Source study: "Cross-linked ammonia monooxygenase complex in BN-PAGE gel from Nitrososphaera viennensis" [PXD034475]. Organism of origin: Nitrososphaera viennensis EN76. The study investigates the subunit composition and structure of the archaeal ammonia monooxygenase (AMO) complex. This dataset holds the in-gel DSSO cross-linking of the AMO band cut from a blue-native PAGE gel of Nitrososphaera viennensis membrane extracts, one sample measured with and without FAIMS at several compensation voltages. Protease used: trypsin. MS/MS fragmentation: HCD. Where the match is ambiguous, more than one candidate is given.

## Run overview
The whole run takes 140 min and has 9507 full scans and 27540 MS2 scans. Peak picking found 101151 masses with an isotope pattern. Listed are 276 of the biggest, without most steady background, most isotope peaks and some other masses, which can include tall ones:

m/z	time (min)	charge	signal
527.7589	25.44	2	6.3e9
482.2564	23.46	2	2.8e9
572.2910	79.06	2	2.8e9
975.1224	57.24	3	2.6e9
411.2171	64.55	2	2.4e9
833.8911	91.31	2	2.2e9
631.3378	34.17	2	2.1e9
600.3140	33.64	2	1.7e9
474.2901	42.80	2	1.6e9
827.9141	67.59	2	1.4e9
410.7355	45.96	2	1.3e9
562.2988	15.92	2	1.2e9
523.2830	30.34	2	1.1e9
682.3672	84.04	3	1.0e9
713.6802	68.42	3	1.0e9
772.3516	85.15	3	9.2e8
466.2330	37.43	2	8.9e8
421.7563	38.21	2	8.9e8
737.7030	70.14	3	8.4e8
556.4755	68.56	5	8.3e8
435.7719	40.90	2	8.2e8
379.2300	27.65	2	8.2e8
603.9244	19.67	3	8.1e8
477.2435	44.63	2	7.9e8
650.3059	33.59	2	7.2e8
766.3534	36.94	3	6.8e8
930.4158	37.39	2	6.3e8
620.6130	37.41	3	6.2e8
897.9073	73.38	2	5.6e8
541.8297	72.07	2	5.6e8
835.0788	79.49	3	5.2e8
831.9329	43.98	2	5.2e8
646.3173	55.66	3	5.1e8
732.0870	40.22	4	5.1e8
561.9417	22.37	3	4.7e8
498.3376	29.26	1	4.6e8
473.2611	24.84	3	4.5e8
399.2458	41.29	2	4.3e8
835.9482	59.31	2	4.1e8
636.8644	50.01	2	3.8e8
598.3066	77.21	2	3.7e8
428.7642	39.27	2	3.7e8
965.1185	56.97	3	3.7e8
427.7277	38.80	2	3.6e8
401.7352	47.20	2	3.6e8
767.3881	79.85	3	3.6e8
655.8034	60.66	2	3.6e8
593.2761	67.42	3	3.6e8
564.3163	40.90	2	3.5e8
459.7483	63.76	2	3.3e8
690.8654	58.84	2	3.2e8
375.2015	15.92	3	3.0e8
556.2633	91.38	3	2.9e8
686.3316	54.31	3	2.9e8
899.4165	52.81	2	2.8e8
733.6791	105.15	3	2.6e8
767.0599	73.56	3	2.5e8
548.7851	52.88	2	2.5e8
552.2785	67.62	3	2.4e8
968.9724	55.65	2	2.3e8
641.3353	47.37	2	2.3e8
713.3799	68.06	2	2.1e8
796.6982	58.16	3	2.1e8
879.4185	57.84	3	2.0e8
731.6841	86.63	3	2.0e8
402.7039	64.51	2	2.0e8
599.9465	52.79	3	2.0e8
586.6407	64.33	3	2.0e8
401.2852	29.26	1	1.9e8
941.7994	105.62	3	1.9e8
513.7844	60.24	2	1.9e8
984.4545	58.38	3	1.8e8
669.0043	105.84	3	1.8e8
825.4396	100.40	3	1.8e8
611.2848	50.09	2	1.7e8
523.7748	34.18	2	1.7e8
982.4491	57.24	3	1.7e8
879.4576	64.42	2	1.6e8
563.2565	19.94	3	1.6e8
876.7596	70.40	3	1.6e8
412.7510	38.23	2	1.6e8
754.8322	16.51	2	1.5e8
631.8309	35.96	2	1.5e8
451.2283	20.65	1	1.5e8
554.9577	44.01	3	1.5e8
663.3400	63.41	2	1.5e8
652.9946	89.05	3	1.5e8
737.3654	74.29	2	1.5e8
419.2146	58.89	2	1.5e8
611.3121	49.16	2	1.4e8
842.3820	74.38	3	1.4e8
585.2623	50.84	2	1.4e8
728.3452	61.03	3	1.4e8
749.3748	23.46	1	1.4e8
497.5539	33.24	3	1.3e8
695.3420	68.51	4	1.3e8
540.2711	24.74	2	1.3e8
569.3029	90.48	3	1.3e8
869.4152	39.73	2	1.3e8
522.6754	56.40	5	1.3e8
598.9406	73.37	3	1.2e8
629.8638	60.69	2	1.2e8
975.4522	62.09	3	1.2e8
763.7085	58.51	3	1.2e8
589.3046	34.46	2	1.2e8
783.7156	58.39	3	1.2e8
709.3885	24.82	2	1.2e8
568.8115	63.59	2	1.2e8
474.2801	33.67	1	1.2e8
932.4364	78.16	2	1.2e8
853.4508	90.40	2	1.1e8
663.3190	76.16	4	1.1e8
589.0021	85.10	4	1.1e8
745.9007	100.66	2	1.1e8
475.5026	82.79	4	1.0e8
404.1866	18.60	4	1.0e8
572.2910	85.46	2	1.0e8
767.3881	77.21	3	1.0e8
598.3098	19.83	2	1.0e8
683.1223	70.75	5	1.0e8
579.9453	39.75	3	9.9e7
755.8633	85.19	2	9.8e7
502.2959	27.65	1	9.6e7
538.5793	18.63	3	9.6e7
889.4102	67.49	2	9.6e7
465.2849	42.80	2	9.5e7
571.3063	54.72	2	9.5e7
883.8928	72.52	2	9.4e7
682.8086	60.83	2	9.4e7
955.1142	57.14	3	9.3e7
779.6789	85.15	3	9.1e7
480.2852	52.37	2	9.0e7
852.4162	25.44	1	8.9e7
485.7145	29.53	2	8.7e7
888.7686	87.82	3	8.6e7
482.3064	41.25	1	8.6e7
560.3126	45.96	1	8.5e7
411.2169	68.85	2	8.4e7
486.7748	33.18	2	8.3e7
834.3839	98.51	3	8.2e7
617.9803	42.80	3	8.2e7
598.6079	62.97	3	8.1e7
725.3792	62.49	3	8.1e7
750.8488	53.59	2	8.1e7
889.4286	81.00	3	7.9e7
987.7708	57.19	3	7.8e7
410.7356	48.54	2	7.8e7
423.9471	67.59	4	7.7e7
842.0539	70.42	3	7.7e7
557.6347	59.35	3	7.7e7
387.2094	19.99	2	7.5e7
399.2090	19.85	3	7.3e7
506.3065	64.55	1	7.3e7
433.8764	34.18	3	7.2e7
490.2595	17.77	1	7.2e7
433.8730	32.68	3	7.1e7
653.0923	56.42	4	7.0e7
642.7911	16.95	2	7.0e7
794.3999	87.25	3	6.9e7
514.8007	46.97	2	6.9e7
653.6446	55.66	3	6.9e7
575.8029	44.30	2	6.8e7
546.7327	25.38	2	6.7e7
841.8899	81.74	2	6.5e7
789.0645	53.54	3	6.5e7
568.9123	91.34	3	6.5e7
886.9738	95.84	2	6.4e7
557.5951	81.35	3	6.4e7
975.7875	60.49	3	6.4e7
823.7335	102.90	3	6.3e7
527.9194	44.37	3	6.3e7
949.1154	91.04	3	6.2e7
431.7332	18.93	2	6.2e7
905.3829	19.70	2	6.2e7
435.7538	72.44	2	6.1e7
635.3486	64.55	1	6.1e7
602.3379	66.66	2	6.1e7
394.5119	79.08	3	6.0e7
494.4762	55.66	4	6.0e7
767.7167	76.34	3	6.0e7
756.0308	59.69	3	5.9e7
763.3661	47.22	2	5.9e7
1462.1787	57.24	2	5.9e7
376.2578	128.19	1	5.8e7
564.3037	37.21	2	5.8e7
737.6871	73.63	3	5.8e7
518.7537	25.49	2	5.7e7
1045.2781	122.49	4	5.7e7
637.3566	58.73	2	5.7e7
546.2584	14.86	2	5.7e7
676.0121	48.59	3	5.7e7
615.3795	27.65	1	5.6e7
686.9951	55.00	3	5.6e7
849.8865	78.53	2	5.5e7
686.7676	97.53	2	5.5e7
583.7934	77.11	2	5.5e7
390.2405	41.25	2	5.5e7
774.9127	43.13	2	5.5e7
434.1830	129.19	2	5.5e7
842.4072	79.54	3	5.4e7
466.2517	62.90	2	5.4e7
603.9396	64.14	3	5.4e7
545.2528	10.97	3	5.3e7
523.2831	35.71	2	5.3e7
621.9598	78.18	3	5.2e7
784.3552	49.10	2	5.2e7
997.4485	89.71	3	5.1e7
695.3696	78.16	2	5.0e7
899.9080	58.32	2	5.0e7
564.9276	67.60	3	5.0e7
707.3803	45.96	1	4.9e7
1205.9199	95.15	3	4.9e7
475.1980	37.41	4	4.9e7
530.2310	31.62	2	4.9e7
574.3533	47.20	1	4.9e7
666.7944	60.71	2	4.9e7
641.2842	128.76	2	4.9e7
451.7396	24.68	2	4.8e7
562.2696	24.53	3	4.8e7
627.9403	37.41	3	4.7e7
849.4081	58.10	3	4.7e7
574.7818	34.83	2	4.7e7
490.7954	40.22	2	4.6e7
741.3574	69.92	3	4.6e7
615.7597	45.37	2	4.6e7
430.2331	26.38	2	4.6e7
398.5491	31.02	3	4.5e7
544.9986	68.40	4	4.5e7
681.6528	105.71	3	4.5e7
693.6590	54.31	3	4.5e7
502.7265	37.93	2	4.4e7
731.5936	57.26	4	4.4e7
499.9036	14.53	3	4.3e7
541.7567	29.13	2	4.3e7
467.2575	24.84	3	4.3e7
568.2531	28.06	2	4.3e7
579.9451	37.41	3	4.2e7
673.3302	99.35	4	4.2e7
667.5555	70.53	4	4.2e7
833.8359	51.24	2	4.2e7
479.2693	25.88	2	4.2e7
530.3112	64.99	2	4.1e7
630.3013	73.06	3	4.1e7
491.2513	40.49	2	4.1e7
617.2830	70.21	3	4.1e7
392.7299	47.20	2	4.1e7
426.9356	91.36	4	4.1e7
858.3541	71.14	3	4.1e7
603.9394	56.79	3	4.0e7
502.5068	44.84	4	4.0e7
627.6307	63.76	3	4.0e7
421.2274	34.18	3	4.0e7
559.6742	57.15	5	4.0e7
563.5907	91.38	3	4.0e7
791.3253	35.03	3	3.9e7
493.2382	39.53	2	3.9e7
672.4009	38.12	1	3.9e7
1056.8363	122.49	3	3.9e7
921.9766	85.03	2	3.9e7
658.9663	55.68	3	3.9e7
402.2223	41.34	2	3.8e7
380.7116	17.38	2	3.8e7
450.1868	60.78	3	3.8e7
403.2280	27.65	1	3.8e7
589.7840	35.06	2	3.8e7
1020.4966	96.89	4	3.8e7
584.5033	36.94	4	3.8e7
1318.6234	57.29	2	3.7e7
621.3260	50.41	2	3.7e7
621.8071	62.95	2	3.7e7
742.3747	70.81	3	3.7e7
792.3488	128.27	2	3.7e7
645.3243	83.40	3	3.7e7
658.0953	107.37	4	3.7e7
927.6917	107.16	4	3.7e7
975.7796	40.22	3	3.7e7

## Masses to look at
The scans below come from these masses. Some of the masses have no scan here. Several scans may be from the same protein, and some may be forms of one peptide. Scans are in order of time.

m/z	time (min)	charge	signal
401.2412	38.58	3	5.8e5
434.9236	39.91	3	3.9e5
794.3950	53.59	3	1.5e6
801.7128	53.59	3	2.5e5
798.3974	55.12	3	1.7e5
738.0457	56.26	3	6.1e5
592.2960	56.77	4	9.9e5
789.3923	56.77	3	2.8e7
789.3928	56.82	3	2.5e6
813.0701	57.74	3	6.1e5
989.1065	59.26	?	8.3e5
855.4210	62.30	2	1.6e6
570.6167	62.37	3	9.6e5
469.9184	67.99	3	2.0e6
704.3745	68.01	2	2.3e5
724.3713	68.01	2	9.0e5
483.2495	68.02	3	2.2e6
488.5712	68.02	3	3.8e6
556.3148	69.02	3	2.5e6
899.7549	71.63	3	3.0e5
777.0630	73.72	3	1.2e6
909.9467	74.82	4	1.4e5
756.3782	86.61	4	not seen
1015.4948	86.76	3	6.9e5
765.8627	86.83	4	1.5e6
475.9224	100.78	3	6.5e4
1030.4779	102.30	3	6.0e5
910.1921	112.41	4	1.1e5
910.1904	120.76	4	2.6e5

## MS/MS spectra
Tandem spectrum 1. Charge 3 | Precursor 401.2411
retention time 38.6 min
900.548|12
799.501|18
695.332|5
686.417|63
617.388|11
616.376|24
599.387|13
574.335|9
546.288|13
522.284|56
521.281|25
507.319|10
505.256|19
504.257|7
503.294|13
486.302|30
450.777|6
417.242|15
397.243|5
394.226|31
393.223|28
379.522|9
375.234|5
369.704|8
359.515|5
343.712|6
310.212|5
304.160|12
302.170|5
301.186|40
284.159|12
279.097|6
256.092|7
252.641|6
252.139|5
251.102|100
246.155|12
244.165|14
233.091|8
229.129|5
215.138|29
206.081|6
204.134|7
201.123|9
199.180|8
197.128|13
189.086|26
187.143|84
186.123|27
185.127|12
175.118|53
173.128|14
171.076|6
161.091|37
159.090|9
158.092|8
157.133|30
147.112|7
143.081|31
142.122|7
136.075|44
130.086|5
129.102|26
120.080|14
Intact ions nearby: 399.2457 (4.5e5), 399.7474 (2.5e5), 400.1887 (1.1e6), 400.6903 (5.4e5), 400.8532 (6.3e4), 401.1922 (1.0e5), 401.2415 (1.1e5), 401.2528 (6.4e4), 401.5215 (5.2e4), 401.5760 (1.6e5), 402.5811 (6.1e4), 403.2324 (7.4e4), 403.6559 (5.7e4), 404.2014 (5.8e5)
Peak assignments:
- y7, 686.417
- y3, 301.186
- a2, 161.091
- y5, 486.302
- y2-H2O, 186.123
- b2, 189.086
- y1-H2O, 129.102
- y8, 799.501
- y6, 599.387
- y9, 900.548
- b3-H2O, 284.159
- y10++, 507.319
- y1, 147.112
- y2, 204.134
- y7++, 343.712
- b2-H2O, 171.076
- y9++, 450.777
- y1-NH3, 130.086
- b3, 302.170
Leading candidate: STITISIGKPGK
Conf.: confident
Could also be: none in contention

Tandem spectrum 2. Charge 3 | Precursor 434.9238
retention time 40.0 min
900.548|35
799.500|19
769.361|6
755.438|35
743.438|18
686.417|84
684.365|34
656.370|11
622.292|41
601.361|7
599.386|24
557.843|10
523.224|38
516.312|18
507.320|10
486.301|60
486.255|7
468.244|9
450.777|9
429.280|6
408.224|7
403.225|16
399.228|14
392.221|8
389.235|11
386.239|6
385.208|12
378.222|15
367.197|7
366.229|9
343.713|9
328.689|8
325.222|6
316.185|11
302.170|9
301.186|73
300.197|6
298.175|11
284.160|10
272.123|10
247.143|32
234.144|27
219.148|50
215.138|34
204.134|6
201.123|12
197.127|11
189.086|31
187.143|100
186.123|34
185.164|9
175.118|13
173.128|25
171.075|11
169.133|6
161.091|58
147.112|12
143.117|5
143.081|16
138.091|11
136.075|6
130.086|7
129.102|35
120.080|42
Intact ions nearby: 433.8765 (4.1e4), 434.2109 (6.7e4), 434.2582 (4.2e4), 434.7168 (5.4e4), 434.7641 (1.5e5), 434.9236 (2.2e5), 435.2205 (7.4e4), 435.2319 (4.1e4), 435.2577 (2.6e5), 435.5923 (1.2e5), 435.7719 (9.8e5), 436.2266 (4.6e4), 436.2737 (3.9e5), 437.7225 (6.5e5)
Against scan 1, this peptide measures about 101.05 Da heavier. Recurring here: scan 1's y5, y6, y7, y7++, y8, y9, y9++ and y10++.
Peak assignments:
- y7, 686.417
- y3, 301.186
- y5, 486.301
- a2, 161.091
- y1-H2O, 129.102
- y9, 900.548
- y2-H2O, 186.123
- b2, 189.086
- y6, 599.386
- y8, 799.500
- b4-H2O, 385.208
- y1, 147.112
- b2-H2O, 171.075
- int TIT, 316.185
- int TIT-H2O, 298.175
- y3-NH3, 284.160
- b3-H2O, 272.123
- y10++, 507.320
- y11++, 557.843
- y9++, 450.777
- int STI, 302.170
- y7++, 343.713
- b5-H2O, 486.255
- y1-NH3, 130.086
- y12++, 601.361
- y4, 429.280
- y2, 204.134
- int SIGK, 386.239
- y6++, 300.197
Leading candidate: TSTITISIGKPGK
Conf.: confident
Could also be: none in contention

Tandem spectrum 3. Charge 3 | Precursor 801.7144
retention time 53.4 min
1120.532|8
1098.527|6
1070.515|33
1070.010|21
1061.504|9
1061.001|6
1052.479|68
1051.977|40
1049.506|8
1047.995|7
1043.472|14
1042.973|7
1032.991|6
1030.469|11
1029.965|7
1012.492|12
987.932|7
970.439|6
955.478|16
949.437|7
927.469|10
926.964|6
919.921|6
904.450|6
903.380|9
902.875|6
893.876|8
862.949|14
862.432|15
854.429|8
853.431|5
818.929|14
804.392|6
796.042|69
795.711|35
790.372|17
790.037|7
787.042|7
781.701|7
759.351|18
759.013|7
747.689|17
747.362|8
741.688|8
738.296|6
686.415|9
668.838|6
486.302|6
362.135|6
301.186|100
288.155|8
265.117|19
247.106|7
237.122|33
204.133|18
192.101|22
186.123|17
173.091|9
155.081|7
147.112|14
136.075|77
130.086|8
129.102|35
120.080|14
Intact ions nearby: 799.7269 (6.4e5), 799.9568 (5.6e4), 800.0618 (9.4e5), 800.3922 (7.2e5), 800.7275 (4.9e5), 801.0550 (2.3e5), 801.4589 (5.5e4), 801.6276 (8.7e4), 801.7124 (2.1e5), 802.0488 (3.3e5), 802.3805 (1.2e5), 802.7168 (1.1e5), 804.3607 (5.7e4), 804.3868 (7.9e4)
Peak assignments: no assignments
Leading candidate: no reliable match

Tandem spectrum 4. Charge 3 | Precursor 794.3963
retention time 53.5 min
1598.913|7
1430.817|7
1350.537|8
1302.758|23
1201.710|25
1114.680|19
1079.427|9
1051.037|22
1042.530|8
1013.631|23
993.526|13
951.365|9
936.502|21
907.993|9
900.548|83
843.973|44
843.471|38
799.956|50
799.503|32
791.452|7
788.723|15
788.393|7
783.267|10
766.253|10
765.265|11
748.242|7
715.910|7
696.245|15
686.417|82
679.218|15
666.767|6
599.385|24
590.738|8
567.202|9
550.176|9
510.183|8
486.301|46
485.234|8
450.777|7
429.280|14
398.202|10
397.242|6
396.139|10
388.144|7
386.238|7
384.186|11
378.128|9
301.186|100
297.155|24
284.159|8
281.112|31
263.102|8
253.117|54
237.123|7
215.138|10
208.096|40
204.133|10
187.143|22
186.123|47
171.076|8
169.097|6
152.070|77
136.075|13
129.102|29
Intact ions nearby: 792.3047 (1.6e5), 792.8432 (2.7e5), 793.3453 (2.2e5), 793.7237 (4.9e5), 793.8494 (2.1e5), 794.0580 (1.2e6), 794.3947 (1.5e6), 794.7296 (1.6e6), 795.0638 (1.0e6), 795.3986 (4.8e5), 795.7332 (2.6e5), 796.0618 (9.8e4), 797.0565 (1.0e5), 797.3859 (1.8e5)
Peak assignments: no assignments
Leading candidate: unknown

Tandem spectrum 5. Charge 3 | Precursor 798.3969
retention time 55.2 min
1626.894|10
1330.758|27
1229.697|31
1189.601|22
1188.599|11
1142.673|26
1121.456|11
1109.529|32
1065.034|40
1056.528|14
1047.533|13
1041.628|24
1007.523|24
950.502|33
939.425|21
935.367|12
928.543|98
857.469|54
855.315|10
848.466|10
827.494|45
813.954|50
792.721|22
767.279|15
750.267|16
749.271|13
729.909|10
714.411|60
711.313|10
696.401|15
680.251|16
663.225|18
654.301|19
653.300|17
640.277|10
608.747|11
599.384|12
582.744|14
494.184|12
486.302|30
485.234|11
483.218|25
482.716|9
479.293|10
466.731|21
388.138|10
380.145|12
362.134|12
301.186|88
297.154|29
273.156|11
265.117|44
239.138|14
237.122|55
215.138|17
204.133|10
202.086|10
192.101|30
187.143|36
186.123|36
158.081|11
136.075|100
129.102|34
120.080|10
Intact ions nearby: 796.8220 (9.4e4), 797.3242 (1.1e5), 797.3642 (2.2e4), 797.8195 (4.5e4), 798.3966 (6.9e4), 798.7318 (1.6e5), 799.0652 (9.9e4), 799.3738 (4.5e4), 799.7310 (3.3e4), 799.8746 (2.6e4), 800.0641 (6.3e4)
Against scan 2, this peptide measures about 1090.42 Da heavier. The peaks in common include that scan's y2, y3, y5 and y6.
Peak assignments:
- Imm-Y, 136.075
- y9, 928.543
- y3, 301.186
- y7, 714.411
- a2, 237.122
- y17++, 857.469
- y16++, 813.954
- y8, 827.494
- b2, 265.117
- y21++, 1065.034
- int TI-CO, 187.143
- y2-H2O, 186.123
- y1-H2O, 129.102
- y19++, 950.502
- y12, 1229.697
- y5, 486.302
- int PAQ, 297.154
- y13, 1330.758
- y11, 1142.673
- y10, 1041.628
- y20++, 1007.523
- p-NH3+++, 792.721
- b6-NH3, 663.225
- int TI, 215.138
- b6, 680.251
- y7-H2O, 696.401
- b7, 767.279
- y21-NH3++, 1056.528
- b7-H2O, 749.271
- b9, 935.367
- b4, 494.184
- b3-H2O, 362.134
- y6, 599.384
- b3, 380.145
- int PAQTS, 485.234
- y16, 1626.894
- y17-H2O++, 848.466
- y2, 204.133
- y14++, 729.909
Leading candidate: YTDNGESPAQTSTITIS(fo)IGKPGK
Conf.: fairly confident
Could also be: none in contention

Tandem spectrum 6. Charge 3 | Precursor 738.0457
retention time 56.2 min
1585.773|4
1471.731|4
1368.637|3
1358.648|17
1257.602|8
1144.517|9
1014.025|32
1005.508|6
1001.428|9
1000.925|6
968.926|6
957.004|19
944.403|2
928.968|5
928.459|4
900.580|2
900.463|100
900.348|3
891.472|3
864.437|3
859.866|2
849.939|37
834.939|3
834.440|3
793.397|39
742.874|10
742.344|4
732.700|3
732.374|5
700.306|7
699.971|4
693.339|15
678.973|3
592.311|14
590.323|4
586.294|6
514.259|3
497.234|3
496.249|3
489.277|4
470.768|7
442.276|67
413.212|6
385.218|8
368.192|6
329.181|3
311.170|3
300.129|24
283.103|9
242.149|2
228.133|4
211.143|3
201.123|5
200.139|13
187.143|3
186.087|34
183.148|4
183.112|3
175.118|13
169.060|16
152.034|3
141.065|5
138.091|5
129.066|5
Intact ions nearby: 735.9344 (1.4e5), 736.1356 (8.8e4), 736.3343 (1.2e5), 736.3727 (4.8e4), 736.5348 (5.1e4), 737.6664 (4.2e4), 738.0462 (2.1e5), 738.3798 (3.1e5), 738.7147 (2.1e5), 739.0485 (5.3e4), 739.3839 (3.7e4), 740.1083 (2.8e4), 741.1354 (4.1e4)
Peak assignments:
- y16++, 900.463
- y4, 442.276
- y14++, 793.397
- y15++, 849.939
- b2, 186.087
- y18++, 1014.025
- b3, 300.129
- y17++, 957.004
- b2-NH3, 169.060
- y12++, 693.339
- y10++, 592.311
- y1, 175.118
- int NI-CO, 200.139
- y13++, 742.874
- b3-NH3, 283.103
- a4, 385.218
- y8++, 470.768
- b4, 413.212
- y18-NH3++, 1005.508
- int TV, 201.123
- p-NH3+++, 732.374
- y14, 1585.773
- int NI, 228.133
- b5-H2O, 496.249
- int NIT, 329.181
- b5, 514.259
- b5-NH3, 497.234
- int NIT-H2O, 311.170
- int TV-H2O, 183.112
Leading candidate: GQNITITVSDQDLNRDPAVR
Conf.: confident
Could also be: none in contention

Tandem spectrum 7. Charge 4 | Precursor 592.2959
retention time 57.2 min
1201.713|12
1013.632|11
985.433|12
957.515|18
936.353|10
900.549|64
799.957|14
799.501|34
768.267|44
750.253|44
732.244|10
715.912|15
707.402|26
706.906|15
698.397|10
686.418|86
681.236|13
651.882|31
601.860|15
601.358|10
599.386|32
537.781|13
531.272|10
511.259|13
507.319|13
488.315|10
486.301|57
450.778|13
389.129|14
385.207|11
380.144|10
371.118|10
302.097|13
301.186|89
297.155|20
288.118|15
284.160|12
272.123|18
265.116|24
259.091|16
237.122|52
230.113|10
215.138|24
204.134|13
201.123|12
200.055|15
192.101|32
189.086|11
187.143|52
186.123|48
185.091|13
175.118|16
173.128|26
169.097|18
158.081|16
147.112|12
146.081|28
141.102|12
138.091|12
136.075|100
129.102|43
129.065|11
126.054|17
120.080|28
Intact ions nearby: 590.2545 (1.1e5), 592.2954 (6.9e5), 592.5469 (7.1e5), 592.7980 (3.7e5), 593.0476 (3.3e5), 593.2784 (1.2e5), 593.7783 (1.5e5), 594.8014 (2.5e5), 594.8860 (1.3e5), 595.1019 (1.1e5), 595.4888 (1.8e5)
Compared with scan 5, this peptide measures about 27.01 Da lighter. The peaks in common include scan 5's b2, b3, y2, y3, y5 and y6.
Peak assignments:
- Imm-Y, 136.075
- y3, 301.186
- y7, 686.418
- y9, 900.549
- y5, 486.301
- int TI-CO, 187.143
- a2, 237.122
- y2-H2O, 186.123
- b7-H2O, 750.253
- b7, 768.267
- y1-H2O, 129.102
- y8, 799.501
- y6, 599.386
- y13++, 651.882
- int IS-CO, 173.128
- y14-NH3++, 707.402
- int TI, 215.138
- b2, 265.116
- int PAQ, 297.155
- int PA, 169.097
- y14-H2O++, 706.906
- y14++, 715.912
- y16++, 799.957
- int TDN(deam)G, 389.129
- y10++, 507.319
- y9++, 450.778
- int N(deam)GE, 302.097
- b6, 681.236
- int SP, 185.091
- y2, 204.134
- y12, 1201.713
- int PA-CO, 141.102
- y1, 147.112
- y3-NH3, 284.160
- int IS, 201.123
- y10, 1013.632
- int TS, 189.086
- b3, 380.144
- b9, 936.353
- y12++, 601.358
- int QT, 230.113
Leading candidate: YTDN(deam)GESPAQTSTITISIGKPGK
Conf.: fairly confident
Could also be: none in contention

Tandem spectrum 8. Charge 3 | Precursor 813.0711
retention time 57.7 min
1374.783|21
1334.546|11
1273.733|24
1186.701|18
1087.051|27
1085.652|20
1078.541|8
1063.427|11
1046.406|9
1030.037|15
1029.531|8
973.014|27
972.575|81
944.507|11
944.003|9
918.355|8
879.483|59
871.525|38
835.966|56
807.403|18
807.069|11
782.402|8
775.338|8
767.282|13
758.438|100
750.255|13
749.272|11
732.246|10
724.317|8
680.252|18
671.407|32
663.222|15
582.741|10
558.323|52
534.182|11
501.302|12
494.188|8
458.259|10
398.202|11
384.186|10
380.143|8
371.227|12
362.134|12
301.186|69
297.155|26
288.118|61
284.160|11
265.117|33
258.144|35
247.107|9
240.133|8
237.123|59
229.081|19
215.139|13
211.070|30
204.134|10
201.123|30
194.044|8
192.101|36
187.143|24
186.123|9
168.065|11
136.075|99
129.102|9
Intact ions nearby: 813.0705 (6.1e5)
Relative to scan 5, this peptide measures about 44.02 Da heavier. Recurring here: scan 5's b2, b3, b4, b6, b7, y2 and y3. Shifted by that mass: scan 5's y7 to 758.438, y8 to 871.525, y9 to 972.575, y10 to 1085.652, y11 to 1186.701.
Peak assignments:
- y7, 758.438
- Imm-Y, 136.075
- y9, 972.575
- y3, 301.186
- y17++, 879.483
- a2, 237.123
- y16++, 835.966
- y5, 558.323
- y8, 871.525
- int GK(lac), 258.144
- b2, 265.117
- y6, 671.407
- int IS, 201.123
- y21++, 1087.051
- int PAQ, 297.155
- int TI-CO, 187.143
- y12, 1273.733
- y13, 1374.783
- y10, 1085.652
- y11, 1186.701
- p-NH3+++, 807.403
- b6, 680.252
- b6-NH3, 663.222
- y20++ 13C, 1030.037
- b7, 767.282
- b7-NH3, 750.255
- int TI, 215.139
- y4, 501.302
- b3-H2O, 362.134
- int IGK(lac), 371.227
- y18++ 13C, 944.507
- y3-NH3, 284.160
- b10, 1063.427
- b5-NH3, 534.182
- int PAQT, 398.202
- b7-H2O, 749.272
- p-H2O+++, 807.069
- b13-H2O, 1334.546
- int SIGK(lac), 458.259
- int SPAQ, 384.186
- y2, 204.134
- b2-H2O, 247.107
- b10-NH3, 1046.406
- y18++, 944.003
- y2-H2O, 186.123
- y1-H2O, 129.102
- y21-NH3++, 1078.541
- b3, 380.143
- y20++, 1029.531
- b4, 494.188
Leading candidate: YTDNGESPAQTSTITISIGK(lac)PGK
Conf.: leaning
Could also be: none in contention

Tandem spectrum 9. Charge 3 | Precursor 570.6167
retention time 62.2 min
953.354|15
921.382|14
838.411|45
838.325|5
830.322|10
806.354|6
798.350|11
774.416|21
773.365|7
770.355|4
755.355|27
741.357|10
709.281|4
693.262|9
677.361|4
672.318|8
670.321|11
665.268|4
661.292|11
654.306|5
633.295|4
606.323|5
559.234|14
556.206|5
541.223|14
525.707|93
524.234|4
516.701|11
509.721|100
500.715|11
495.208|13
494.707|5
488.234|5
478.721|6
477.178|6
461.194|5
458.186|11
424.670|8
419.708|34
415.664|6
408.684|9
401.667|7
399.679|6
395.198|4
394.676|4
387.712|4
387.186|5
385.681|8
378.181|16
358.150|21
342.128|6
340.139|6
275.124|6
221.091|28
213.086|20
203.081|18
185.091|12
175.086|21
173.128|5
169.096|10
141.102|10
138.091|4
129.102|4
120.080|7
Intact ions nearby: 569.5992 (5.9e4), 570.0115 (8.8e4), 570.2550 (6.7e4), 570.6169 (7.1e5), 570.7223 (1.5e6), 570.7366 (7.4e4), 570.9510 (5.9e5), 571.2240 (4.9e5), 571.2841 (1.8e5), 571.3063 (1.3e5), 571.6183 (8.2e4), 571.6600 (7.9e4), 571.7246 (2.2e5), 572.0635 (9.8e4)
Peak assignments:
- y7, 838.411
- y7++, 419.708
- b8-H2O, 755.355
- y7-CH4SO, 774.416
- b6-H2O, 541.223
- b6, 559.234
- y5, 670.321
- b5, 458.186
- y6, 741.357
- b7, 672.318
- b8, 773.365
- Imm-F, 120.080
- y5-CH4SO, 606.323
- b7-H2O, 654.306
- y7-CH4SO++, 387.712
- y1-H2O, 129.102
- y6-CH4SO, 677.361
- y3, 395.198
Leading candidate: PGSTDTITVPAFQM(ox)TK
Conf.: confident
Could also be: none in contention

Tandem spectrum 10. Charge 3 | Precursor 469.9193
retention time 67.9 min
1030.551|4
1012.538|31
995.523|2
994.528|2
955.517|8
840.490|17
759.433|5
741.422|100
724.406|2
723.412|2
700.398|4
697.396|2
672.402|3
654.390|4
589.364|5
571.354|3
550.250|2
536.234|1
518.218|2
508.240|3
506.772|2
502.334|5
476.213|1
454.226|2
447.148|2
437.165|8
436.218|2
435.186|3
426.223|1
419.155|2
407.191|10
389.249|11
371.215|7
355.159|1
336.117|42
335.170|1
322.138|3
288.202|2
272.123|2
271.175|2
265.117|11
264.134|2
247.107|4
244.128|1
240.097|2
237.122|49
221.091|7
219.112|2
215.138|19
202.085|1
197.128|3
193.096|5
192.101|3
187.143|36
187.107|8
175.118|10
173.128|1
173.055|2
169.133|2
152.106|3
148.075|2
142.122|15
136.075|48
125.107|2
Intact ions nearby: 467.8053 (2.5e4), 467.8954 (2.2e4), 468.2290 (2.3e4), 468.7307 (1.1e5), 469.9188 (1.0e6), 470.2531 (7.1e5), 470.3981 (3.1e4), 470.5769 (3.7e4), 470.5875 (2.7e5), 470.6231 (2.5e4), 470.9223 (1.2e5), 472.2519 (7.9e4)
Peak assignments:
- y7-H2O, 741.422
- int TY-CO, 237.122
- Imm-Y, 136.075
- int YGD, 336.117
- a2, 187.143
- y10-H2O, 1012.538
- b2, 215.138
- y8-H2O, 840.490
- y3, 389.249
- int TY, 265.117
- y1, 175.118
- int VS, 187.107
- y9-H2O, 955.517
- int TYGD, 437.165
- y7-H2O++, 371.215
- int YG, 221.091
- y5, 589.364
- y4, 502.334
- y7, 759.433
- int YG-CO, 193.096
- int TY-H2O, 247.107
- y6-H2O, 654.390
- y10, 1030.551
- y5-H2O, 571.354
- int TYG, 322.138
- b2-H2O, 197.128
- int YGDV, 435.186
- y6, 672.402
- y2, 288.202
- b5, 550.250
- int GDV, 272.123
- int GD, 173.055
- y10-H2O++, 506.772
- y2-NH3, 271.175
Leading candidate: ITYGDVST(-h2o)SITLR
Conf.: fairly confident
Could also be: none in contention

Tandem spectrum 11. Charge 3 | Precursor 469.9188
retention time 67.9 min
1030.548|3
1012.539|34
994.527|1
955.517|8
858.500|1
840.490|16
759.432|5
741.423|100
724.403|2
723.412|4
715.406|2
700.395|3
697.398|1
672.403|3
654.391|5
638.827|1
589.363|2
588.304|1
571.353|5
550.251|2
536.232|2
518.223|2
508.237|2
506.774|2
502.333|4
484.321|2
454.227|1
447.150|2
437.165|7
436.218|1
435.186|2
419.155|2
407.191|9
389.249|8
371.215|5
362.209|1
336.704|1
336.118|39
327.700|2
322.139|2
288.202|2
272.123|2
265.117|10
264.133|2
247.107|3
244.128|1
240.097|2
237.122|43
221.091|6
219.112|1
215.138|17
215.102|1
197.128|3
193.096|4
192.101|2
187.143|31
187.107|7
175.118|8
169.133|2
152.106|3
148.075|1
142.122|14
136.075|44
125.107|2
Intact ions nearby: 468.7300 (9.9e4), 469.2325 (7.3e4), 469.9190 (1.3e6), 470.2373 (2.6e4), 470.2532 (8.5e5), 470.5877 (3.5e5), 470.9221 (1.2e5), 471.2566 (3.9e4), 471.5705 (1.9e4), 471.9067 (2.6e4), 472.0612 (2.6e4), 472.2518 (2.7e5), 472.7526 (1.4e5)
The same precursor as scan 10 and at about the same time. Shared peaks include scan 10's y1, y2, y3, y4, y5, y6, y7 and y10.
Peak assignments:
- y7-H2O, 741.423
- Imm-Y, 136.075
- int TY-CO, 237.122
- int YGD, 336.118
- y10-H2O, 1012.539
- a2, 187.143
- b2, 215.138
- y8-H2O, 840.490
- int TY, 265.117
- y3, 389.249
- y9-H2O, 955.517
- y1, 175.118
- int VS, 187.107
- int TYGD, 437.165
- int YG, 221.091
- y6-H2O, 654.391
- y7, 759.432
- y7-H2O++, 371.215
- y5-H2O, 571.353
- y4, 502.333
- int YG-CO, 193.096
- int TY-H2O, 247.107
- y10, 1030.548
- b2-H2O, 197.128
- y6, 672.403
- int TYG, 322.139
- int YGDV, 435.186
- y5, 589.363
- b5, 550.251
- y4-H2O, 484.321
- y10-H2O++, 506.774
- y2, 288.202
- y6-H2O++, 327.700
- int GDV, 272.123
- y6++, 336.704
- y11-H2O++, 588.304
- int DV, 215.102
- y8, 858.500
- y12-H2O++, 638.827
Leading candidate: ITYGDVST(-h2o)SITLR
Conf.: tentative
Could also be: ITYGDVSTS(-h2o)ITLR - doubtful
The peaks do not settle the modification site.

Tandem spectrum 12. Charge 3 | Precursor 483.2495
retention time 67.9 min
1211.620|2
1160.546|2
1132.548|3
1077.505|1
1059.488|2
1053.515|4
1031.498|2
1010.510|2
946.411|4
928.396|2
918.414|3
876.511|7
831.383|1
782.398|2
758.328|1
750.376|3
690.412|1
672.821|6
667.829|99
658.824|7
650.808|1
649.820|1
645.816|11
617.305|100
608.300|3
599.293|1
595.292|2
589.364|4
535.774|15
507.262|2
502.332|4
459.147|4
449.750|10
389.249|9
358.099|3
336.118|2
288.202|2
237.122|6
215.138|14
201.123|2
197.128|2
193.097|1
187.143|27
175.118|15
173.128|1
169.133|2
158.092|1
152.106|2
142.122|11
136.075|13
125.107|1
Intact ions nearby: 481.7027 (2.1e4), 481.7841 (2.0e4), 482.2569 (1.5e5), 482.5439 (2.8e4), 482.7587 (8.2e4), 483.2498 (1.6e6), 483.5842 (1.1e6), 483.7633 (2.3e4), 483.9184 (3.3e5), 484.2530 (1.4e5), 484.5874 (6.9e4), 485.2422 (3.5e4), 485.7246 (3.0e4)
Against scan 10, this peptide measures about 39.99 Da heavier. Shared peaks include scan 10's b2, y1, y2, y3, y4 and y5.
Peak assignments:
- y11++, 617.305
- y12++, 667.829
- a2, 187.143
- y1, 175.118
- y10++, 535.774
- b2, 215.138
- Imm-Y, 136.075
- y3, 389.249
- y12-H2O++, 658.824
- y8, 876.511
- y5, 589.364
- y4, 502.332
- y10-NH3, 1053.515
- b9, 946.411
- int TYGD(na), 459.147
- y11-H2O++, 608.300
- a9, 918.414
- int YGD(na), 358.099
- a11, 1132.548
- a10, 1031.498
- y2, 288.202
- b9-H2O, 928.396
- b2-H2O, 197.128
- y9++, 507.262
- b10, 1059.488
- b11, 1160.546
- int SI, 201.123
- y6, 690.412
- int SI-CO, 173.128
- b7, 758.328
- y1-NH3, 158.092
Leading candidate: ITYGDVSTSITLR with a sodium ion in place of a proton (+21.982 Da) (unlocalised)
Conf.: fairly confident
Could also be: none in contention

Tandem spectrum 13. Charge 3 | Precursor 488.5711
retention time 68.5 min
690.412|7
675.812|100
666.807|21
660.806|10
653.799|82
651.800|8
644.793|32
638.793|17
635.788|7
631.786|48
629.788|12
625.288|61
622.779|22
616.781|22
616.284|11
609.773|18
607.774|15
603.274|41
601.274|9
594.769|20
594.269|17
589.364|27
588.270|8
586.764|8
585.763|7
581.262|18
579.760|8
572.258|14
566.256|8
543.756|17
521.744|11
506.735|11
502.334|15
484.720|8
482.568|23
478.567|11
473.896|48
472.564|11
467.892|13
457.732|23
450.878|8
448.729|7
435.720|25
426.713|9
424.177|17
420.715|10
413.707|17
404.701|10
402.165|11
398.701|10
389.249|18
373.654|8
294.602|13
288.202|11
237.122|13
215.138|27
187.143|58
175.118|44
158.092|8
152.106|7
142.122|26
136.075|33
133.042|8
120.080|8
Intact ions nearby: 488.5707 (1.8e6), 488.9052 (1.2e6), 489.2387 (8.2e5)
Against scan 12, the neutral mass is about 15.96 Da heavier. Shared peaks include scan 12's b2, y1, y2, y3, y4, y5 and y6. Shifted by that mass, divided by the ion's charge: scan 12's y10++ to 543.756, y11++ to 625.288, y12++ to 675.812.
Peak assignments:
- y12++, 675.812
- y11++, 625.288
- a2, 187.143
- y1, 175.118
- Imm-Y, 136.075
- y5, 589.364
- b2, 215.138
- p-H2O+++, 482.568
- y11-NH3++, 616.781
- y12-H2O++, 666.807
- y3, 389.249
- y10++, 543.756
- y4, 502.334
- y11-H2O++, 616.284
- y9-NH3++, 506.735
- y2, 288.202
- y12+++, 450.878
- y1-NH3, 158.092
- y6, 690.412
Leading candidate: ITYGDVSTSITLR and a calcium ion in place of two protons (+37.947 Da), position not fixed by the fragments
Conf.: fairly confident
Could also be: none in contention

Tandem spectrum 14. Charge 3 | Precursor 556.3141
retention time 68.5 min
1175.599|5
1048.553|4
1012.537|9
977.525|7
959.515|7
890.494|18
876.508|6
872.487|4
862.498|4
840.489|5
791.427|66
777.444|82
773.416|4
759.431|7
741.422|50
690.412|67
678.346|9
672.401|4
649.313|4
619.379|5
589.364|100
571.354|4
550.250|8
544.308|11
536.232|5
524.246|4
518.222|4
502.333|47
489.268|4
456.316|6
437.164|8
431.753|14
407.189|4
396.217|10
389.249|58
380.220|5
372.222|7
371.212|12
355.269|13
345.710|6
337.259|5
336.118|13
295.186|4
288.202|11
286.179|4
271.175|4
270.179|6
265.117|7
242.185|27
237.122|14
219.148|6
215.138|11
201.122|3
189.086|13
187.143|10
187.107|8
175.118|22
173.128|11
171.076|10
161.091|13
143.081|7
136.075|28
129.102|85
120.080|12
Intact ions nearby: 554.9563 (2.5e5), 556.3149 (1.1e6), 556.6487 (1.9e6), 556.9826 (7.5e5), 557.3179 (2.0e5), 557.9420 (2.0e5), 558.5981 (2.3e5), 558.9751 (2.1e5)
Against scan 13, this peptide measures about 203.23 Da heavier. Shared peaks include that scan's y1, y2, y3, y4, y5 and y6.
Peak assignments:
- y5, 589.364
- y7, 777.444
- y6, 690.412
- b7, 791.427
- y3, 389.249
- y4, 502.333
- Imm-Y, 136.075
- b2, 242.185
- y1, 175.118
- b8, 890.494
- int TY-CO, 237.122
- int YGD, 336.118
- int ST, 189.086
- b3, 355.269
- int ST-CO, 161.091
- int IT, 215.138
- y2, 288.202
- int SI-CO, 173.128
- int IT-CO, 187.143
- b7++, 396.217
- int ST-H2O, 171.076
- int VS, 187.107
- int TYGD, 437.164
- y7-H2O, 759.431
- b9, 977.525
- b9-H2O, 959.515
- y3-NH3, 372.222
- int TY, 265.117
- b4, 456.316
- y6++, 345.710
- y8, 876.508
- b3-H2O, 337.259
- y7-H2O++, 380.220
- b5, 619.379
- y5-H2O++, 286.179
- b9++, 489.268
- a8, 862.498
- y10, 1048.553
- b8-H2O, 872.487
- y5++, 295.186
- y5-H2O, 571.354
- b7-H2O, 773.416
- y6-H2O, 672.401
- y2-NH3, 271.175
- int SI, 201.122
Leading candidate: LKITYGDVSTSITLR
Conf.: confident
Could also be: none in contention

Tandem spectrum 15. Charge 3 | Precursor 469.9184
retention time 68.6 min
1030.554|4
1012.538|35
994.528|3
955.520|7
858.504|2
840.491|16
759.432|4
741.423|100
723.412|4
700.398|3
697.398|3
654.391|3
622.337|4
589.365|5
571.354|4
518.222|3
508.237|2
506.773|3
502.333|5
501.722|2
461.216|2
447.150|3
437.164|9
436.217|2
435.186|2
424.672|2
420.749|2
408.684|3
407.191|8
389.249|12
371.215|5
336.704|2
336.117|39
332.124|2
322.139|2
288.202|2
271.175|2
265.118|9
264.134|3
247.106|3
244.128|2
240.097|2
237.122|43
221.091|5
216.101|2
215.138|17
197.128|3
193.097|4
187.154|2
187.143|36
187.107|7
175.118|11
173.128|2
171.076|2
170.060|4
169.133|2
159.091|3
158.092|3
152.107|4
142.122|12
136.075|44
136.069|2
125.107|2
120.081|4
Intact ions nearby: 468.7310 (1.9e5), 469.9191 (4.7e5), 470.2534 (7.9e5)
The same precursor as scan 10. Shared peaks include scan 10's b2, y1, y2, y3, y4, y5, y7 and y10.
Peak assignments:
- y7-H2O, 741.423
- Imm-Y, 136.075
- int TY-CO, 237.122
- int YGD, 336.117
- a2, 187.143
- y10-H2O, 1012.538
- b2, 215.138
- y8-H2O, 840.491
- y3, 389.249
- y1, 175.118
- int TY, 265.118
- int TYGD, 437.164
- int VS, 187.107
- y9-H2O, 955.520
- y5, 589.365
- y4, 502.333
- y7-H2O++, 371.215
- int YG, 221.091
- y7, 759.432
- y10, 1030.554
- int YG-CO, 193.097
- y5-H2O, 571.354
- y6-H2O, 654.391
- b2-H2O, 197.128
- int TY-H2O, 247.106
- y10-H2O++, 506.773
- y1-NH3, 158.092
- y2, 288.202
- y2-NH3, 271.175
- int ST(-h2o), 171.076
- int TYG, 322.139
- y6++, 336.704
- int YGDV, 435.186
- y8, 858.504
- y8-H2O++, 420.749
Leading candidate: ITYGDVST(-h2o)SITLR
Conf.: fairly confident
Could also be: none in contention

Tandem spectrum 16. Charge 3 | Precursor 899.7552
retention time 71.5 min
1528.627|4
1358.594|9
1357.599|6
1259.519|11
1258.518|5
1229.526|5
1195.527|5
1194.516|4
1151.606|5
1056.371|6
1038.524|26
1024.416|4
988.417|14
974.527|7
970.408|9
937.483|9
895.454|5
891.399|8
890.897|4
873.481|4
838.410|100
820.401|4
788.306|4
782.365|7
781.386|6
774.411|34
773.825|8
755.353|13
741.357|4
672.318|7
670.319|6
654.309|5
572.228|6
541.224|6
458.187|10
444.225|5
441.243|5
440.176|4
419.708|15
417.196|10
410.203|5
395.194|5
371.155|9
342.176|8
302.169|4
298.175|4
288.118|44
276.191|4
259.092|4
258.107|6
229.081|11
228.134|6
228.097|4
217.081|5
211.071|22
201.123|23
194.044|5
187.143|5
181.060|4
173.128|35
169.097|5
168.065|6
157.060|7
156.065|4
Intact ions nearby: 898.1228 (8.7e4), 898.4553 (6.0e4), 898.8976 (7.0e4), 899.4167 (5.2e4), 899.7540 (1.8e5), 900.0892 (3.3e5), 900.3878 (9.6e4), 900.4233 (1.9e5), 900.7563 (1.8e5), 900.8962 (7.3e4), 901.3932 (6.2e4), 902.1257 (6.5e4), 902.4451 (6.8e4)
Compared with scan 9, the neutral mass is about 987.42 Da heavier. Shared peaks include that scan's y3, y5, y6, y7 and y7++.
Peak assignments:
- y7, 838.410
- a2, 173.128
- y7-CH4SO, 774.411
- y9, 1038.524
- b2, 201.123
- y7++, 419.708
- b10, 988.417
- b4, 417.196
- int PSADS, 458.187
- y8, 937.483
- b10-H2O, 970.408
- int DPSA, 371.155
- y9-CH4SO, 974.527
- b7, 672.318
- y5, 670.319
- int PSADSN, 572.228
- y10, 1151.606
- b7-H2O, 654.309
- y3, 395.194
- int PAFQ, 444.225
- int PA, 169.097
- b13, 1229.526
- int TD, 217.081
- b3, 302.169
- y6, 741.357
- b16-H2O, 1528.627
- y8-CH4SO, 873.481
- int TVP, 298.175
- y7-H2O, 820.401
Leading candidate: TVTDPSADSNPGSTDTITVPAFQM(ox)TK
Conf.: confident
Could also be: none in contention

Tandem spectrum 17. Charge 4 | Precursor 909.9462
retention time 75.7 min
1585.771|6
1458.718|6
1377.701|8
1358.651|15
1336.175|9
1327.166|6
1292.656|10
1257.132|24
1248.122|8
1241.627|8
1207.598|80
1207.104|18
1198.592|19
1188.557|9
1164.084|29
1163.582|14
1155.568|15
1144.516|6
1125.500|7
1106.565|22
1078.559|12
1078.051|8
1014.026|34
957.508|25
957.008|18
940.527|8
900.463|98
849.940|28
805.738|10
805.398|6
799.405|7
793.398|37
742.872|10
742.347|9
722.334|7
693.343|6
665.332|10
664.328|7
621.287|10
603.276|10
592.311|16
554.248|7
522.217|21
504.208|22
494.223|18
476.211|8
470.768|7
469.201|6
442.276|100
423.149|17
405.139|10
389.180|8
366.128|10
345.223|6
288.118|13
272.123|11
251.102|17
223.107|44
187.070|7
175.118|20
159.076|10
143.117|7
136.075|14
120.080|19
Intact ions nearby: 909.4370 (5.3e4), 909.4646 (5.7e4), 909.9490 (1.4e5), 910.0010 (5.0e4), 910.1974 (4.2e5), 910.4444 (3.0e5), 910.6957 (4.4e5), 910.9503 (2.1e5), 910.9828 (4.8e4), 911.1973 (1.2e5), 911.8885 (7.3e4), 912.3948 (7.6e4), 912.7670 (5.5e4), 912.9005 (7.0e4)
Relative to scan 6, the neutral mass is about 1424.64 Da heavier. The peaks in common include that scan's y10++, y12++, y13++, y14++, y15++, y16++, y17++ and y18++.
Peak assignments:
- y4, 442.276
- y16++, 900.463
- a2, 223.107
- y14++, 793.398
- y18++, 1014.026
- y21++ 13C, 1164.084
- y15++, 849.940
- y17++ 13C, 957.508
- y20++, 1106.565
- b5-H2O, 504.208
- b5, 522.217
- y1, 175.118
- y22-NH3++, 1198.592
- y17++, 957.008
- a5, 494.223
- y22++, 1207.104
- b4, 423.149
- b2, 251.102
- y10++, 592.311
- Imm-Y, 136.075
- y21++, 1163.582
- y19++ 13C, 1078.559
- int DGV, 272.123
- b3, 366.128
- b4-H2O, 405.139
- b6, 621.287
- b6-H2O, 603.276
- int SA, 159.076
- y13++, 742.872
- y23-NH3++, 1248.122
- y8, 940.527
- y19++, 1078.051
- y8++, 470.768
- b12, 1125.500
- b7, 722.334
- y12++, 693.343
- y3, 345.223
- y25-NH3++, 1327.166
Leading candidate: SYDGVVTSSASAVSNGQNITITVSDQDLNRDPAVR
Conf.: confident
Could also be: none in contention

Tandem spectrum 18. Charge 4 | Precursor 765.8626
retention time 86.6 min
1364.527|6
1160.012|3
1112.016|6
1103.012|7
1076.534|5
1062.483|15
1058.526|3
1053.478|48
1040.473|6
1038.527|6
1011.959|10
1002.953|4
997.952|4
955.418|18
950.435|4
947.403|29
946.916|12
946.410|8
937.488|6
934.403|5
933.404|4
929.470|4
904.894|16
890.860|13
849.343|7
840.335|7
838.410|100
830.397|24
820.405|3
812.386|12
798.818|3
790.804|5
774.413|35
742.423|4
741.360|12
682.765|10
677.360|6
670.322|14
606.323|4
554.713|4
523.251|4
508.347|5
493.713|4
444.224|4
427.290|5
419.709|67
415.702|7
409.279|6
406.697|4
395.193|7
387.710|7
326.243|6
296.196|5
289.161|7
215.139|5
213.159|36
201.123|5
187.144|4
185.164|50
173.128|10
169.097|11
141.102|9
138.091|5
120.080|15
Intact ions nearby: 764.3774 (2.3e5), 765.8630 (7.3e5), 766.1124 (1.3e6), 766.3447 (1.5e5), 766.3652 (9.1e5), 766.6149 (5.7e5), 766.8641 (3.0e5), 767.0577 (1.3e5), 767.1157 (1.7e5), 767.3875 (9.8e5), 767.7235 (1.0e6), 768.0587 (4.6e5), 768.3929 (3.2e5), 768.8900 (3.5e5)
Peak assignments:
- y7, 838.410
- y7++, 419.709
- a2, 185.164
- b2, 213.159
- y7-CH4SO, 774.413
- Imm-F, 120.080
- y5, 670.322
- y6, 741.360
- int PA, 169.097
- int TV-CO, 173.128
- int PA-CO, 141.102
- y7-CH4SO++, 387.710
- y3, 395.193
- b3, 326.243
- b4-H2O, 409.279
- y8, 937.488
- y9, 1038.527
- y6-CH4SO, 677.360
- int LT, 215.139
- b4, 427.290
- int TV, 201.123
- b5-H2O, 508.347
- int PAFQ, 444.224
- int LT-CO, 187.144
- y4, 523.251
- y5-CH4SO, 606.323
- b7, 742.423
- y7-H2O, 820.405
- y22++, 1160.012
Leading candidate: VILTVTDPSADSNPGSTDTITVPAFQM(ox)TK + a calcium ion in place of two protons (+37.947 Da) (site open)
Conf.: tentative
Could also be: none in contention

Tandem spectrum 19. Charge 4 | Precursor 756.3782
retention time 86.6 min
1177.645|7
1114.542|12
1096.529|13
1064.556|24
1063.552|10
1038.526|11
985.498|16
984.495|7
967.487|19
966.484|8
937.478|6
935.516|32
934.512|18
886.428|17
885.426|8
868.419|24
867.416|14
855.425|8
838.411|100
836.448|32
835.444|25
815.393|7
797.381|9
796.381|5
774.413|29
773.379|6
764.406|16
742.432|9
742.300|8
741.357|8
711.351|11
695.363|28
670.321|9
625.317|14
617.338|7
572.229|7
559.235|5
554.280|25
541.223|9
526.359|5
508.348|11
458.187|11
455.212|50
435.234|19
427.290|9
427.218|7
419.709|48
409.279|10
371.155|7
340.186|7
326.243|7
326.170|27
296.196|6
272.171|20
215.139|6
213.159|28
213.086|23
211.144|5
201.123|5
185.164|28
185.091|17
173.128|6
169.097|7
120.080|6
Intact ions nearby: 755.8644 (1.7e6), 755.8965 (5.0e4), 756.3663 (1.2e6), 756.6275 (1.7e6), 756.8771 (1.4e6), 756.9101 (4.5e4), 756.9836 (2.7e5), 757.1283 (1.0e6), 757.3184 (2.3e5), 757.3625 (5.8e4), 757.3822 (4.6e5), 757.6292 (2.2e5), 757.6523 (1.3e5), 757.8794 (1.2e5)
Compared with scan 16, this peptide measures about 325.24 Da heavier. Shared peaks include that scan's y5, y6, y7, y7++, y8 and y9. Moved by the same mass: that scan's b2 to 526.359 (b5 here), b4 to 742.432 (b7 here).
Peak assignments:
- y7, 838.411
- y7++, 419.709
- y7-CH4SO, 774.413
- a2, 185.164
- b2, 213.159
- b5-H2O, 508.348
- y9, 1038.526
- int PSADS, 458.187
- b4-H2O, 409.279
- b7, 742.432
- y5, 670.321
- b4, 427.290
- y6, 741.357
- y16++, 855.425
- int DPSA, 371.155
- b3, 326.243
- int PSADSN, 572.229
- y8, 937.478
- Imm-F, 120.080
- int PGSTDT, 559.235
- b5, 526.359
Leading candidate: VILTVTDPSADSNPGSTDTITVPAFQM(ox)TK
Conf.: fairly confident
Could also be: none in contention

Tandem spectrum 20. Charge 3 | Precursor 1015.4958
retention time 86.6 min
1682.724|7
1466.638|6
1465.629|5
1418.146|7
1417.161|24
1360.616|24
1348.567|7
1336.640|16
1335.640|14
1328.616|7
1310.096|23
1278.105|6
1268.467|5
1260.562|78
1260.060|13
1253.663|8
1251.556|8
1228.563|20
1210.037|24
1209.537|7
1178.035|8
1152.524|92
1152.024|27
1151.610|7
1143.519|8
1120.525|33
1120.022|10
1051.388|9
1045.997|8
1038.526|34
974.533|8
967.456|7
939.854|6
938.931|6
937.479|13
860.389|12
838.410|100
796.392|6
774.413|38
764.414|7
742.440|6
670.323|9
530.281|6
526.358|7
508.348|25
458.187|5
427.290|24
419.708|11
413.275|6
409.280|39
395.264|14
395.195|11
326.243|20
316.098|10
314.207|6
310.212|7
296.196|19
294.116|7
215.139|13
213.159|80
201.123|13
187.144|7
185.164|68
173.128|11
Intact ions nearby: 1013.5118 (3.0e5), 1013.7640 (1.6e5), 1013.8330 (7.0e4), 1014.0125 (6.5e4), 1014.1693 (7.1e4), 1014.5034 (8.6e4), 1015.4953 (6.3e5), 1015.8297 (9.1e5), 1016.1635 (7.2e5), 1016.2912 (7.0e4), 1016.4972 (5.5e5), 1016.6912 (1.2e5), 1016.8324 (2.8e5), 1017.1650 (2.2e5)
Peak assignments:
- y7, 838.410
- b2, 213.159
- a2, 185.164
- b4-H2O, 409.280
- y7-CH4SO, 774.413
- y9, 1038.526
- y22++, 1152.024
- b5-H2O, 508.348
- b4, 427.290
- b3, 326.243
- int LTV-H2O, 296.196
- y8, 937.479
- int LT, 215.139
- int TV, 201.123
- y24++, 1260.060
- y7++, 419.708
- int TV-CO, 173.128
- y3, 395.195
- y22-CH4SO++, 1120.022
- y5, 670.323
- y9-CH4SO, 974.533
- y24-NH3++, 1251.556
- y22-NH3++, 1143.519
- y10, 1151.610
- b5, 526.358
- int LT-CO, 187.144
- y23++, 1209.537
- int LTV, 314.207
- int PSADS, 458.187
Leading candidate: VILTVTDPSADSNPGSTDTITVPAFQM(ox)TK with a sodium ion in place of a proton (+21.982 Da) (unlocalised)
Conf.: tentative
Could also be: none in contention

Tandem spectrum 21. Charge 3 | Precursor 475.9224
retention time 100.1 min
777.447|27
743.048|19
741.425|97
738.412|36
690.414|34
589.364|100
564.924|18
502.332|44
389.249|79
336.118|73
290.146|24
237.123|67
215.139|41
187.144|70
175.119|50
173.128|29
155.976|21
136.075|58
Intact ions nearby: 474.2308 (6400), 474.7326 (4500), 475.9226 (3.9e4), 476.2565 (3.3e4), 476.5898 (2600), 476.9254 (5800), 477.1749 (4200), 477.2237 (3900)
Relative to scan 10, the neutral mass is about 18.01 Da heavier. Shared peaks include scan 10's b2, y1, y3, y4 and y5. Moved by the same mass: scan 10's y6 to 690.414, y7 to 777.447.
Peak assignments:
- y5, 589.364
- y3, 389.249
- int YGD, 336.118
- a2, 187.144
- Imm-Y, 136.075
- y1, 175.119
- y4, 502.332
- b2, 215.139
- y6, 690.414
- y7, 777.447
Leading candidate: ITYGDVSTSITLR
Conf.: confident
Could also be: none in contention

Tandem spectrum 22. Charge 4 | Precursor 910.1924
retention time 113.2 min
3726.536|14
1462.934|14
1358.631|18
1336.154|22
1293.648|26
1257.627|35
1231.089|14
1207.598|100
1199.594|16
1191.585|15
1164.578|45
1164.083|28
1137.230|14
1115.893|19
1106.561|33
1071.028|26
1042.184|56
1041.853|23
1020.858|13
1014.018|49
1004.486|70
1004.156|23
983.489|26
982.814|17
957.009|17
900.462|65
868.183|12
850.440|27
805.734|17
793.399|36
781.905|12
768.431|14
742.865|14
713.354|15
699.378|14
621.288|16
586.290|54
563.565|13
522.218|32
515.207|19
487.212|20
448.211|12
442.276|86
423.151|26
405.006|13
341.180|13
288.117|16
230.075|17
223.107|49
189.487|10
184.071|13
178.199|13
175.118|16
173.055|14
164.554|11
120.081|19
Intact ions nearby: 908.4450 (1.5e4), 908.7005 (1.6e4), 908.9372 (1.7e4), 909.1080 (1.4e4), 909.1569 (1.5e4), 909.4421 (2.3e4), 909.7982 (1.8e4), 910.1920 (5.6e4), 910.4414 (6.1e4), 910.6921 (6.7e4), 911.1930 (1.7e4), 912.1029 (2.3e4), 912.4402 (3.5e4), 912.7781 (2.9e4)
Relative to scan 17, the neutral mass is about 0.98 Da heavier. Recurring here: scan 17's y1, y4, y13++, y14++, y16++, y17++, y18++ and y20++. Shifted by that mass, divided by the ion's charge: scan 17's y21++ to 1164.083, y22++ to 1207.598.
Peak assignments:
- y22++, 1207.598
- y4, 442.276
- y16++, 900.462
- a2, 223.107
- y18++, 1014.018
- y21++ 13C, 1164.578
- y14++, 793.399
- y20++, 1106.561
- b5, 522.218
- y21++, 1164.083
- b4, 423.151
- y25++, 1336.154
- y17++, 957.009
- b6, 621.288
- y1, 175.118
- int DG, 173.055
- y13++, 742.865
Leading candidate: SYDGVVTSSASAVSN(deam)GQNITITVSDQDLNRDPAVR
Conf.: fairly confident
Could also be: none in contention

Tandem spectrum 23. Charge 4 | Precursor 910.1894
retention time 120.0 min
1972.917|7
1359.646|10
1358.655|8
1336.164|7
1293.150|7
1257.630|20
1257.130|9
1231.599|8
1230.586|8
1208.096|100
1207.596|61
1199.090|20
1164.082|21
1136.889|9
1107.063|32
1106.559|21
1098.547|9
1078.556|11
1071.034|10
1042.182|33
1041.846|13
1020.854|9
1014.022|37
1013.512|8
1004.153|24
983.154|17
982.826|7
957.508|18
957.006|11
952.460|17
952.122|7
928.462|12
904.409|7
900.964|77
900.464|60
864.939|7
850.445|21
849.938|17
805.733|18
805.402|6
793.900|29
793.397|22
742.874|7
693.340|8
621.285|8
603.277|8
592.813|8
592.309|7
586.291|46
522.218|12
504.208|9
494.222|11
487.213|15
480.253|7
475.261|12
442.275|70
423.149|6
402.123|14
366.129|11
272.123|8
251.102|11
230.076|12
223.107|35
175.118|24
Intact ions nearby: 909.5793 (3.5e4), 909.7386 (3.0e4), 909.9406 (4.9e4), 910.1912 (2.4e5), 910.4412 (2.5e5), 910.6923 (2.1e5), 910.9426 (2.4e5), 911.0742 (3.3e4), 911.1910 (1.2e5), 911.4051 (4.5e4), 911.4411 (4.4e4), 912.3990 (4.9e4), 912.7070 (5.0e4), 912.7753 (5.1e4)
The same precursor as scan 22, but 7 min later. Shared peaks include that scan's y14++, y16++, y17++, y18++, y20++, y21++, y22++ and y25++.
Peak assignments:
- y22++ 13C, 1208.096
- y16++ 13C, 900.964
- y4, 442.275
- y22++, 1207.596
- y16++, 900.464
- y18++, 1014.022
- a2, 223.107
- y20++ 13C, 1107.063
- y14++ 13C, 793.900
- y1, 175.118
- y14++, 793.397
- y21++, 1164.082
- y20++, 1106.559
- y15++ 13C, 850.445
- y22-NH3++, 1199.090
- y23++ 13C, 1257.630
- y17++ 13C, 957.508
- y22+++ 13C, 805.733
- y15++, 849.938
- b5, 522.218
- b2, 251.102
- y17++, 957.006
- b3, 366.129
- a5, 494.222
- y23++, 1257.130
- b5-H2O, 504.208
- int DGV, 272.123
- b6-H2O, 603.277
- b6, 621.285
- y10++ 13C, 592.813
- y12++, 693.340
- y25++, 1336.164
- y10++, 592.309
- y13++, 742.874
- y22+++, 805.402
- b4, 423.149
Leading candidate: SYDGVVTSSASAVSN(deam)GQNITITVSDQDLNRDPAVR
Conf.: leaning
Could also be: SYDGVVTSSASAVSNGQ(deam)NITITVSDQDLNRDPAVR - doubtful
The peaks do not settle the modification site.

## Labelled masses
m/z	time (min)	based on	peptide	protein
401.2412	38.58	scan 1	STITISIGKPGK	Uncharacterized protein (A0A060HS03)
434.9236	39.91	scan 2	TSTITISIGKPGK	Uncharacterized protein (A0A060HS03)
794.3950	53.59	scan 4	unknown	-
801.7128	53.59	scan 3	unknown	-
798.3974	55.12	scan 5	YTDNGESPAQTSTITIS(fo)IGKPGK	Uncharacterized protein (A0A060HS03)
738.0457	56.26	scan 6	GQNITITVSDQDLNRDPAVR	Uncharacterized protein (A0A060HS03)
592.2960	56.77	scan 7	YTDN(deam)GESPAQTSTITISIGKPGK	Uncharacterized protein (A0A060HS03)
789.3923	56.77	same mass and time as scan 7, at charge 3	YTDN(deam)GESPAQTSTITISIGKPGK	Uncharacterized protein (A0A060HS03)
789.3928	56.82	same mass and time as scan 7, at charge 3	YTDN(deam)GESPAQTSTITISIGKPGK	Uncharacterized protein (A0A060HS03)
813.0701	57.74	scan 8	YTDNGESPAQTSTITISIGK(lac)PGK (uncertain)	Uncharacterized protein (A0A060HS03), if the peptide is right
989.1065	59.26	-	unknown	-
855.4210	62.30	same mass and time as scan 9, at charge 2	PGSTDTITVPAFQM(ox)TK	Uncharacterized protein (A0A060HS03)
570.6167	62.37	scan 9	PGSTDTITVPAFQM(ox)TK	Uncharacterized protein (A0A060HS03)
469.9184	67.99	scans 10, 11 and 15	ITYGDVST(-h2o)SITLR	Uncharacterized protein (A0A060HS03)
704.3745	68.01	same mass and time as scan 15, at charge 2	ITYGDVST(-h2o)SITLR	Uncharacterized protein (A0A060HS03)
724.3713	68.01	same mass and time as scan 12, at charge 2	ITYGDVSTSITLR, carrying a sodium ion in place of a proton (+21.982 Da) at an undetermined site	Uncharacterized protein (A0A060HS03)
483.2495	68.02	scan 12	ITYGDVSTSITLR, carrying a sodium ion in place of a proton (+21.982 Da) at an undetermined site	Uncharacterized protein (A0A060HS03)
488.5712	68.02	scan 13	ITYGDVSTSITLR + a calcium ion in place of two protons (+37.947 Da) (site open)	Uncharacterized protein (A0A060HS03)
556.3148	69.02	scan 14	LKITYGDVSTSITLR	Uncharacterized protein (A0A060HS03)
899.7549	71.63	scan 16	TVTDPSADSNPGSTDTITVPAFQM(ox)TK	Uncharacterized protein (A0A060HS03)
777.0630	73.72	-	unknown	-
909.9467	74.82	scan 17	SYDGVVTSSASAVSNGQNITITVSDQDLNRDPAVR	Uncharacterized protein (A0A060HS03)
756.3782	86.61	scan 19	VILTVTDPSADSNPGSTDTITVPAFQM(ox)TK	Uncharacterized protein (A0A060HS03)
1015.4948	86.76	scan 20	VILTVTDPSADSNPGSTDTITVPAFQM(ox)TK with a sodium ion in place of a proton (+21.982 Da) (unlocalised) (only a guess)	Uncharacterized protein (A0A060HS03), if the peptide is right
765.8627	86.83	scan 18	VILTVTDPSADSNPGSTDTITVPAFQM(ox)TK with a calcium ion in place of two protons (+37.947 Da); the site is not settled (only a guess)	Uncharacterized protein (A0A060HS03), if the peptide is right
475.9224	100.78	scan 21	ITYGDVSTSITLR	Uncharacterized protein (A0A060HS03)
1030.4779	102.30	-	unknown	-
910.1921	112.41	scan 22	SYDGVVTSSASAVSN(deam)GQNITITVSDQDLNRDPAVR	Uncharacterized protein (A0A060HS03)
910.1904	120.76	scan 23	SYDGVVTSSASAVSN(deam)GQNITITVSDQDLNRDPAVR (site uncertain)	Uncharacterized protein (A0A060HS03)

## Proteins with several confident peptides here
- Scans 1, 2, 5, 6, 7, 9, 10, 11, 12, 13, 14, 15, 16, 17, 19, 21, 22 and 23: 10 peptides of Uncharacterized protein (NVIE_016740, A0A060HS03). These scans cover residues 574-596, 618-646 and 696-745 of its 1202 residues. Scans 8, 18 and 20 may belong here too.